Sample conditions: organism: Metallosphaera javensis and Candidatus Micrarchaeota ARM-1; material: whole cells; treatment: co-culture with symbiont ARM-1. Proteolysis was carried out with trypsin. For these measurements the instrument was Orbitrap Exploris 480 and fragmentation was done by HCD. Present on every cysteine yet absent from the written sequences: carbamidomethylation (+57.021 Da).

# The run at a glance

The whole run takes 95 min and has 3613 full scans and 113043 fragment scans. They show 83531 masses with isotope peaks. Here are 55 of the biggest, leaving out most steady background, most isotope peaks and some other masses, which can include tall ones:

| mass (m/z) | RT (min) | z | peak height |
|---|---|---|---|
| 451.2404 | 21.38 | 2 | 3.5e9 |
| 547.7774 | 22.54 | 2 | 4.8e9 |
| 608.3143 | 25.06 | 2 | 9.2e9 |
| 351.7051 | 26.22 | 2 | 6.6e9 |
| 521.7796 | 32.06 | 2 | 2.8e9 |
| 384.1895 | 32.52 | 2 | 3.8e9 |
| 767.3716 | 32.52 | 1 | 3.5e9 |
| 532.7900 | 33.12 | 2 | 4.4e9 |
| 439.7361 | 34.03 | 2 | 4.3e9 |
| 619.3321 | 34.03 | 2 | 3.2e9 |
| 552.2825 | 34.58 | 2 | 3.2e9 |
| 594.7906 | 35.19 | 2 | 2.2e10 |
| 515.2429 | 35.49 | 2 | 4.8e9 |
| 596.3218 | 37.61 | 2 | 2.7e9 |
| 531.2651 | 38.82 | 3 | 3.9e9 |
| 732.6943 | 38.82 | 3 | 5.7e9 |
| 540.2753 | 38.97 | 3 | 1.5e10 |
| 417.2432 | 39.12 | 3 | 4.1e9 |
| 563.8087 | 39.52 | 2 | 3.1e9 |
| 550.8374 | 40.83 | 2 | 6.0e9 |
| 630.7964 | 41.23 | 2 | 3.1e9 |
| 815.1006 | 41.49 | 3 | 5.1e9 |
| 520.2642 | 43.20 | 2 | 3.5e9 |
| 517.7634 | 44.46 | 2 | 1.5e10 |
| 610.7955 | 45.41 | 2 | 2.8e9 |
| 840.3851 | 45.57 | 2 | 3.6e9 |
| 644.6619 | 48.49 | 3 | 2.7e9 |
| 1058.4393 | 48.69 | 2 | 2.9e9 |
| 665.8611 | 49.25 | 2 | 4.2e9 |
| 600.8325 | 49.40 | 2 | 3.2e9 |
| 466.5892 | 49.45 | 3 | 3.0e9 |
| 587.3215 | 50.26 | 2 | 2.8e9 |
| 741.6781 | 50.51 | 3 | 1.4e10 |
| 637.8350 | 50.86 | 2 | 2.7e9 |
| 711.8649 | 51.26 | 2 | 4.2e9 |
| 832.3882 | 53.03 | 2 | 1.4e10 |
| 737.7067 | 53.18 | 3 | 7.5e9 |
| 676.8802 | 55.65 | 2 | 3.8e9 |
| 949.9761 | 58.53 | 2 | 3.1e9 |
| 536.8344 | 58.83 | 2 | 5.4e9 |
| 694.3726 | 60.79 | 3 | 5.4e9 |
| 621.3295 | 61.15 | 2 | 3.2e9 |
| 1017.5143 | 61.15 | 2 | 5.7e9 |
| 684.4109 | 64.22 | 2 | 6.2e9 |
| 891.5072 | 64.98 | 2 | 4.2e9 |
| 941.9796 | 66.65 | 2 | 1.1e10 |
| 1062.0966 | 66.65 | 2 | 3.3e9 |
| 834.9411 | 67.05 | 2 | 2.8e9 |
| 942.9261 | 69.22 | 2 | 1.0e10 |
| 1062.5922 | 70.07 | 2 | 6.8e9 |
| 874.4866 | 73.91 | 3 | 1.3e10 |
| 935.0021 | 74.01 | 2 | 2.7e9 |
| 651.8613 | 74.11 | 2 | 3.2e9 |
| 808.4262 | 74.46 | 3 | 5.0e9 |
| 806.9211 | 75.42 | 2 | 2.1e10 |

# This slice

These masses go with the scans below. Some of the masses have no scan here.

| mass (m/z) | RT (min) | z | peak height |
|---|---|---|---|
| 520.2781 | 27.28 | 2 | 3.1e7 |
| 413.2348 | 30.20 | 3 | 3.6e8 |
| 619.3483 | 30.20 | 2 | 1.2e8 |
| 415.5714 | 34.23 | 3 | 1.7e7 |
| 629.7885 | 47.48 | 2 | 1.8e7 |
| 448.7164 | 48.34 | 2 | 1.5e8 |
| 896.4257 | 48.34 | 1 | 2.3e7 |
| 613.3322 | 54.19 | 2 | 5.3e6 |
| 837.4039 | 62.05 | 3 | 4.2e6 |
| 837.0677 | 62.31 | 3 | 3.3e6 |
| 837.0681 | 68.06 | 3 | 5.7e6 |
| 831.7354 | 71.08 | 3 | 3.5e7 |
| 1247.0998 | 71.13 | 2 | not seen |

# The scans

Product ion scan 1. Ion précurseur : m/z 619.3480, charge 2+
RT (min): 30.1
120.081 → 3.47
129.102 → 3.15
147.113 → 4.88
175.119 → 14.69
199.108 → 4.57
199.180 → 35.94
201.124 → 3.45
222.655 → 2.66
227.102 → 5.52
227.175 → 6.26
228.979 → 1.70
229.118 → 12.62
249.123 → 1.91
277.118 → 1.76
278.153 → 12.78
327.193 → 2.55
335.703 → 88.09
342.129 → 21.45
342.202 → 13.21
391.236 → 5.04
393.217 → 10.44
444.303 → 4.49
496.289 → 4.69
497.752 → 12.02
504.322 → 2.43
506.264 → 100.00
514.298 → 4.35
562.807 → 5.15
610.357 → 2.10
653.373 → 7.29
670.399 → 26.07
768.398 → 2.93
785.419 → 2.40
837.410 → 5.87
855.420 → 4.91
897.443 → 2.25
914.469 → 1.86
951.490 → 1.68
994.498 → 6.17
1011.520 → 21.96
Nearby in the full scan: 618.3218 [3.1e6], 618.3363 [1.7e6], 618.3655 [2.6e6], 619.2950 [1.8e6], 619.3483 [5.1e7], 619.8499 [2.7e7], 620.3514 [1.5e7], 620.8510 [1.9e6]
Putative peptide: LIPEDPELRR
Match confidence: high, 99%
Assignments:
175.119  y1
199.108  internal PE-CO
199.180  a2
227.102  internal PE
227.175  b2
327.193  y5-NH3^2
335.703  y5^2
342.129  internal PED
393.217  y6^2
444.303  y3
496.289  internal PELR
497.752  y8-NH3^2
506.264  y8^2
562.807  y9^2
653.373  y5-NH3
670.399  y5
768.398  y6-NH3
785.419  y6
897.443  y7-NH3
914.469  y7
994.498  y8-NH3
1011.520  y8

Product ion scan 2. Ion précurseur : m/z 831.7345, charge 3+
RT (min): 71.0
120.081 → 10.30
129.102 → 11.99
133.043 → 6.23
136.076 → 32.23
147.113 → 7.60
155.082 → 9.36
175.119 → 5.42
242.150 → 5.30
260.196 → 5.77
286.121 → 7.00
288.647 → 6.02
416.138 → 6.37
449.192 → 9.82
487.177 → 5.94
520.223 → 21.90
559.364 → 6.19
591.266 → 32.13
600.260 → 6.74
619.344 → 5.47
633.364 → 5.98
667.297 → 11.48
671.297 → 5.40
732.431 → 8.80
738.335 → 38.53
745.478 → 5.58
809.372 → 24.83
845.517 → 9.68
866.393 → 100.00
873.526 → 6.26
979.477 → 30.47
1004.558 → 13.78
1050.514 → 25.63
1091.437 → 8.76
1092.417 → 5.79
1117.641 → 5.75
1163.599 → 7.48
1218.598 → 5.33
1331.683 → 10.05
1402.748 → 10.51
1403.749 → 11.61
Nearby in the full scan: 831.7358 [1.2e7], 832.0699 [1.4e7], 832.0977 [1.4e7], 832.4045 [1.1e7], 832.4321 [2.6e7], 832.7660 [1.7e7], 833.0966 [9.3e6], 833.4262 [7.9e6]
Putative peptide: HALQCGYCTPGMIMQSVWLLK
Match confidence: fairly high, 90%
Assignments:
129.102  y1-H2O
133.043  imm. C(cam)
136.076  imm. Y
147.113  y1
260.196  y2
559.364  y4
667.297  b6
873.526  y7
1004.558  y8
1091.437  b9
1117.641  y9
1402.748  y12
1403.749  y12 M+1

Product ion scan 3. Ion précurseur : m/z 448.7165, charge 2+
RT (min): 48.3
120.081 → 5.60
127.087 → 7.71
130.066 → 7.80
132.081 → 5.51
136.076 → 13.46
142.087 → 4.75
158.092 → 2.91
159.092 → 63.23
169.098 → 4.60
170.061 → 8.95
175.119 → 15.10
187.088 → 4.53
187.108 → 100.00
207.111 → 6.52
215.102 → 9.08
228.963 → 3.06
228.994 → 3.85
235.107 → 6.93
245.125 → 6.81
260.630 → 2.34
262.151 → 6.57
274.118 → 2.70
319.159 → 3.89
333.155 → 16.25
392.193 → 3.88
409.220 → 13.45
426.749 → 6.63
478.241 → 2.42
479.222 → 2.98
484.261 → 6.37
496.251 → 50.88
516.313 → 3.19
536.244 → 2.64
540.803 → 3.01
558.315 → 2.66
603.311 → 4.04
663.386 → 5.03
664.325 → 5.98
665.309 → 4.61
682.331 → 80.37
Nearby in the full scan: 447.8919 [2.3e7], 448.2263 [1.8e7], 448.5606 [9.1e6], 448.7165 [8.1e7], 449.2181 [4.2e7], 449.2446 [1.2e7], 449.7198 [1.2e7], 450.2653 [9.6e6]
Putative peptide: DVWSFSR
Match confidence: fairly high, 85%
Also possible: something else (very low, 15%)
Assignments:
120.081  imm. F
158.092  y1-NH3
159.092  imm. W
175.119  y1
187.108  a2
207.111  internal SF-CO
215.102  b2
235.107  internal SF
245.125  y2-NH3
262.151  y2
274.118  internal WS
333.155  y5-NH3^2
392.193  y3-NH3
409.220  y3
478.241  y4-H2O
479.222  y4-NH3
496.251  y4
664.325  y5-H2O
665.309  y5-NH3
682.331  y5

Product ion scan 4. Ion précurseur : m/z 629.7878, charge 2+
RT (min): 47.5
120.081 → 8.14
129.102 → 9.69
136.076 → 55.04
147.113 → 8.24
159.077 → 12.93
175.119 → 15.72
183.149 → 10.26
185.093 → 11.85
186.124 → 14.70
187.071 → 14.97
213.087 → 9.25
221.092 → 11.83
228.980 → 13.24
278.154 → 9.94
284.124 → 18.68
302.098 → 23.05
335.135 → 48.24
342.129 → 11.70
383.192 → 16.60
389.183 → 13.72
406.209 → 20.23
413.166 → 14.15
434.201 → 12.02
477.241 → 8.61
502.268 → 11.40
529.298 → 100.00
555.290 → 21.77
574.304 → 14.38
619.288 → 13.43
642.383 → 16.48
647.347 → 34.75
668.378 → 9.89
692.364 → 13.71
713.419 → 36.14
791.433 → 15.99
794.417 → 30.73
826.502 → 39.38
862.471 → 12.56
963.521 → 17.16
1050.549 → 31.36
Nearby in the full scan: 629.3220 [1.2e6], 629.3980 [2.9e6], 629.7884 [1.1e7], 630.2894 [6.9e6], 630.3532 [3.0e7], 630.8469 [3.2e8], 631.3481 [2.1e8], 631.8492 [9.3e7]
Putative peptide: DADYFGLSSQR
Match confidence: high, 99%
Assignments:
120.081  imm. F
136.076  imm. Y
159.077  a2
175.119  y1
187.071  b2
302.098  b3
477.241  y4
647.347  y6
794.417  y7
Likely co-fragmented peptide: YGNVIAIPGEVK [z=2] - y1 147.113, b2 221.092, b3 335.135, b4 434.201, y5 529.298, y6 642.383, y7 713.419, y8 826.502

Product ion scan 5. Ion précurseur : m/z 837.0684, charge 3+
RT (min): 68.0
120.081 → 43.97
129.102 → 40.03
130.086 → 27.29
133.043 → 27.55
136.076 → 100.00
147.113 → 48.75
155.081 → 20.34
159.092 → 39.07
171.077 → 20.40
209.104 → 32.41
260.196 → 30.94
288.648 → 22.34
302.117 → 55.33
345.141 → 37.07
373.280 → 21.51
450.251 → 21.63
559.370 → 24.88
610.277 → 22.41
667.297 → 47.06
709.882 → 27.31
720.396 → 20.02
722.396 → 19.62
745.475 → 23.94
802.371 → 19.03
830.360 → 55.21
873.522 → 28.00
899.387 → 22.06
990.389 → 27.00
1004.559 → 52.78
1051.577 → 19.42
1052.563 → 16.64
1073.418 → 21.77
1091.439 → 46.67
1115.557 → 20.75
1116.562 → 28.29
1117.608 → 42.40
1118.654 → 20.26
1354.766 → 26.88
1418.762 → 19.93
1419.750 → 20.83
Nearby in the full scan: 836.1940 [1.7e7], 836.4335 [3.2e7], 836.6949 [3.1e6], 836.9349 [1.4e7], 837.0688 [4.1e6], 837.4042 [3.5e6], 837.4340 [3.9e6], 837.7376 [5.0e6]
Against scan 2, this peptide measures about 16.00 Da heavier. Shared peaks include that scan's b6, b9, y1, y2, y4, y7 and y8. Moved by the same mass: scan 2's y12 to 1418.762.
Putative peptide: HALQCGYCTPGM(ox)IMQSVWLLK
Match confidence: high, 98%
Assignments:
129.102  y1-H2O
130.086  y1-NH3
133.043  imm. C(cam)
136.076  imm. Y
147.113  y1
155.081  internal PG
159.092  imm. W
209.104  b2
260.196  y2
302.117  internal PGM(ox)
373.280  y3
450.251  b4
559.370  y4
610.277  b5
667.297  b6
709.882  y12^2
802.371  a7
830.360  b7
873.522  y7
990.389  b8
1004.559  y8
1073.418  b9-H2O
1091.439  b9
1418.762  y12

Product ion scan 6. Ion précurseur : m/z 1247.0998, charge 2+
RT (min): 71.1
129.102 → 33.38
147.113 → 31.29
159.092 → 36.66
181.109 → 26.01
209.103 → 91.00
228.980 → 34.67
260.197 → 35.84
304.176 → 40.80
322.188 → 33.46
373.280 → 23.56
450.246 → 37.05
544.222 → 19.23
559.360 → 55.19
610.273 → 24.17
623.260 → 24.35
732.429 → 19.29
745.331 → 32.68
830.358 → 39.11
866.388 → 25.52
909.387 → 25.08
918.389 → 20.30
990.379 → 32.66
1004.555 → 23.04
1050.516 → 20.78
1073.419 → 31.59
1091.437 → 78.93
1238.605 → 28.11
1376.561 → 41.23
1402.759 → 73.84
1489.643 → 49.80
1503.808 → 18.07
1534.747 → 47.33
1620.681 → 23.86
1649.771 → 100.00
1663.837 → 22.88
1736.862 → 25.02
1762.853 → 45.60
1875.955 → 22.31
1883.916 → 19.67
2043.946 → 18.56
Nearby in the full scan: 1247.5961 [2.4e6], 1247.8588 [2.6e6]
Same neutral mass as scan 2, in a different charge state and at about the same time. The peaks in common include scan 2's b9, y1, y2, y4, y8 and y12.
Putative peptide: HALQCGYCTPGMIMQSVWLLK
Match confidence: high, 99%
Assignments:
129.102  y1-H2O
147.113  y1
159.092  imm. W
181.109  a2
209.103  b2
260.197  y2
304.176  b3-H2O
322.188  b3
373.280  y3
450.246  b4
559.360  y4
610.273  b5
623.260  b11^2
745.331  b13^2
830.358  b7
909.387  b16-H2O^2
918.389  b16^2
990.379  b8
1004.555  y8
1073.419  b9-H2O
1091.437  b9
1376.561  b12
1402.759  y12
1489.643  b13
1503.808  y13
1620.681  b14
1663.837  y14
1883.916  y16
2043.946  y17

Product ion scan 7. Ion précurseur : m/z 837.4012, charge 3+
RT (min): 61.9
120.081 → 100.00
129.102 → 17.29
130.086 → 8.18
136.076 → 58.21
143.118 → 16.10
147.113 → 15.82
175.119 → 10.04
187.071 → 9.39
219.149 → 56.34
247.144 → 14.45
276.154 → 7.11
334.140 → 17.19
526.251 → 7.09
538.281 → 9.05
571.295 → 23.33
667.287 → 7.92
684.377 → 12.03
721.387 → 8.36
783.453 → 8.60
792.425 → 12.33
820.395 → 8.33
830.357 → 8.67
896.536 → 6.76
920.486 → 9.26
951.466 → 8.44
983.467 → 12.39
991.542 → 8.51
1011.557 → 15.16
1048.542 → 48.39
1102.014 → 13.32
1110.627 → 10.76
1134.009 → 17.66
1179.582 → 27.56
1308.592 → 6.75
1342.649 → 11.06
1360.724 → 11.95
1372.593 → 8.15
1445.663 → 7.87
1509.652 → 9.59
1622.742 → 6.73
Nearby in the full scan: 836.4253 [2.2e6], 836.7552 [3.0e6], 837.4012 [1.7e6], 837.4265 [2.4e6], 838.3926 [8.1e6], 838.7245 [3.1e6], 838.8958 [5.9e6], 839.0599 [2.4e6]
Putative peptide: HALQCGYCTPGMIM(ox)QSVWLLK isolated at M+1
Match confidence: very low, 25%
Also possible: HALQCGYCTPGM(ox)IMQSVWLLK isolated at M+1 (very low, 15%); HALQCGYCTP(ox)GMIMQSVWLLK isolated at M+1 (very low, 5%); something else (low, 55%)
Too few site-determining ions to place the modification firmly.
Assignments, assuming the first:
129.102  y1-H2O
130.086  y1-NH3
136.076  imm. Y
147.113  y1
667.287  b6
830.357  b7

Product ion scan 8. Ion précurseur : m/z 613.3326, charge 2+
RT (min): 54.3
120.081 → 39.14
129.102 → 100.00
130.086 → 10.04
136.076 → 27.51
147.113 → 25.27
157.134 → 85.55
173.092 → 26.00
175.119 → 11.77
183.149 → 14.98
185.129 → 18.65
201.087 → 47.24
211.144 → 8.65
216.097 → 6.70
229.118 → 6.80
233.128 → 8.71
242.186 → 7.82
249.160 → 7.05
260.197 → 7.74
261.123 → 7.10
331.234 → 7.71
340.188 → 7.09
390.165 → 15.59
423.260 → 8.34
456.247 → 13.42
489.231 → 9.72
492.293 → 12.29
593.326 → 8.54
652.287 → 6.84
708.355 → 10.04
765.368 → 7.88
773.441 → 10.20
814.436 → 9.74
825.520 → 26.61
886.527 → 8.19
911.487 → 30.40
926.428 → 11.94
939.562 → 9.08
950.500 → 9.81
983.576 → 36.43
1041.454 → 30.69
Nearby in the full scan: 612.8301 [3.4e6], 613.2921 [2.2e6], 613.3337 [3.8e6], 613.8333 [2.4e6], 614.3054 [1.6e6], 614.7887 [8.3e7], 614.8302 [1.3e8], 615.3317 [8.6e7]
Putative peptide: AEIPYEVYLK isolated at M+1
Match confidence: fairly high, 90%
Assignments:
129.102  y1-H2O
130.086  y1-NH3
136.076  imm. Y
147.113  y1
173.092  a2
201.087  b2
242.186  y2-H2O
260.197  y2
340.188  internal EIP
390.165  internal PYE
423.260  y3
456.247  y7^2
489.231  internal PYEV
814.436  y6
911.487  y7

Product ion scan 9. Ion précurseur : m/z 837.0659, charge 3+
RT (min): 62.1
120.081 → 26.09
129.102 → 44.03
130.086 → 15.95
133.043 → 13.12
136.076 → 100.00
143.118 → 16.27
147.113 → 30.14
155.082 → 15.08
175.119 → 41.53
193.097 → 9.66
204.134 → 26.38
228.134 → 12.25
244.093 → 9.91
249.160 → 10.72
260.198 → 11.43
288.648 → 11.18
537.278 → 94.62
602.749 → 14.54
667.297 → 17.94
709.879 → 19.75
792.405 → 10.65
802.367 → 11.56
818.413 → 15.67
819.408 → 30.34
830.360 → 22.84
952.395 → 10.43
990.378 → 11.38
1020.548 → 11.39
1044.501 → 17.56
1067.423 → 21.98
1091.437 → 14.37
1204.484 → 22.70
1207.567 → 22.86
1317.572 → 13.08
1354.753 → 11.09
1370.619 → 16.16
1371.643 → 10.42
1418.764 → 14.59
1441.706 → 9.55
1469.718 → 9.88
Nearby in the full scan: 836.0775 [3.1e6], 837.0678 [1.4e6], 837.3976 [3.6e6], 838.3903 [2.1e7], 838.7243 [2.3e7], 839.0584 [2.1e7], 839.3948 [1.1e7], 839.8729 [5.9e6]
The same precursor as scan 5, but 6 min earlier. A modification may sit on another residue here, which would move the fragments between the two sites. The peaks in common include scan 5's b6, b7, b8, b9, y1, y2, y12 and y12^2.
Putative peptide: HALQCGYCTPGMIM(ox)QSVWLLK
Match confidence: fairly high, 85%
Also possible: something else (very low, 15%)
Assignments:
129.102  y1-H2O
130.086  y1-NH3
133.043  imm. C(cam)
136.076  imm. Y
147.113  y1
260.198  y2
667.297  b6
709.879  y12^2
802.367  a7
830.360  b7
990.378  b8
1020.548  y8
1091.437  b9
1354.753  y12-CH4SO
1418.764  y12

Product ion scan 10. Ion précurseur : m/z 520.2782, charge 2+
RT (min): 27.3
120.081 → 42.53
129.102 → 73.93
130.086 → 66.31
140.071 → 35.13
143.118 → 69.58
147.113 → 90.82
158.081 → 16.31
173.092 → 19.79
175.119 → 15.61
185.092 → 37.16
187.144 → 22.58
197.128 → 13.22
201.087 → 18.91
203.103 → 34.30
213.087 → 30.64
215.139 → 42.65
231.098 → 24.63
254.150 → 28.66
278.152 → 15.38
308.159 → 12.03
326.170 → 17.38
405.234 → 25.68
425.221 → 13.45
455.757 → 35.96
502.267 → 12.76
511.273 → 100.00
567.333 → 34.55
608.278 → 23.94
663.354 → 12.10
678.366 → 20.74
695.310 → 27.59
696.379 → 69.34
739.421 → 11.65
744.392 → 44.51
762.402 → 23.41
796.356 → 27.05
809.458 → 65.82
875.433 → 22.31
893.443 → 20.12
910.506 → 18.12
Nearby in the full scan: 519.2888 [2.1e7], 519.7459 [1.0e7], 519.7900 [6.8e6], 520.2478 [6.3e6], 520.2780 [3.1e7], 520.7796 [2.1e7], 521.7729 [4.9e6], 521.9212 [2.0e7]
Putative peptide: ETIEK(me)FMK
Match confidence: fairly high, 90%
Assignments:
120.081  imm. F
129.102  y1-H2O
130.086  y1-NH3
147.113  y1
187.144  internal TI-CO
197.128  internal TI-H2O
203.103  a2
213.087  b2-H2O
215.139  internal TI
231.098  b2
278.152  y2
326.170  b3-H2O
405.234  y6^2
425.221  y3
455.757  y7^2
511.273  prec-H2O^2
567.333  y4
678.366  y5-H2O
696.379  y5
744.392  b6-H2O
762.402  b6
809.458  y6
875.433  b7-H2O
893.443  b7
910.506  y7

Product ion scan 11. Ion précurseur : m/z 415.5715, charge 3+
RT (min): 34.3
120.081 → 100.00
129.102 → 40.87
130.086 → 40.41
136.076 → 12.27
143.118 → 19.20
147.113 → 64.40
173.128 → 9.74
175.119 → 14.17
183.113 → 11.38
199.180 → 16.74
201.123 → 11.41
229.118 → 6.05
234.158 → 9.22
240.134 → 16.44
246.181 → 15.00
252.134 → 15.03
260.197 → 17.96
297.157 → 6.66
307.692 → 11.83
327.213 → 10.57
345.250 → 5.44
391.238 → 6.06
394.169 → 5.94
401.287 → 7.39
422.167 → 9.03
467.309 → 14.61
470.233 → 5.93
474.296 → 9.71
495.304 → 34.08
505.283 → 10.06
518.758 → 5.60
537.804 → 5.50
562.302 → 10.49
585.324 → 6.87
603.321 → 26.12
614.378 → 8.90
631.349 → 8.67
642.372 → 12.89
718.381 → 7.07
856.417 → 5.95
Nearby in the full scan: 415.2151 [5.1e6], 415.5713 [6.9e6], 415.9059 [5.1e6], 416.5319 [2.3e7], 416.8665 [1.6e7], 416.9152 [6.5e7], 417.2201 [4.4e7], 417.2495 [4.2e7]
Putative peptide: unassigned

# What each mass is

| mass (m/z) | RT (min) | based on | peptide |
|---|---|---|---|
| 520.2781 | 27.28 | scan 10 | ETIEK(me)FMK |
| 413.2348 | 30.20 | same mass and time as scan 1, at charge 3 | LIPEDPELRR |
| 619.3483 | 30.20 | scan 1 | LIPEDPELRR |
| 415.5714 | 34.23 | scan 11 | unlabelled |
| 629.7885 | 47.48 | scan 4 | DADYFGLSSQR |
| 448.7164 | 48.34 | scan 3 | DVWSFSR |
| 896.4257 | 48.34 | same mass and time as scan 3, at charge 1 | DVWSFSR |
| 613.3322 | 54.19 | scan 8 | AEIPYEVYLK isolated at M+1 |
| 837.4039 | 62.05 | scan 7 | HALQCGYCTPGMIM(ox)QSVWLLK isolated at M+1 (only a guess) |
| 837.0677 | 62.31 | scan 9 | HALQCGYCTPGMIM(ox)QSVWLLK |
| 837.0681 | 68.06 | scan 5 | HALQCGYCTPGM(ox)IMQSVWLLK |
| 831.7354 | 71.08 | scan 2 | HALQCGYCTPGMIMQSVWLLK |
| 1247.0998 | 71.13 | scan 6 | HALQCGYCTPGMIMQSVWLLK |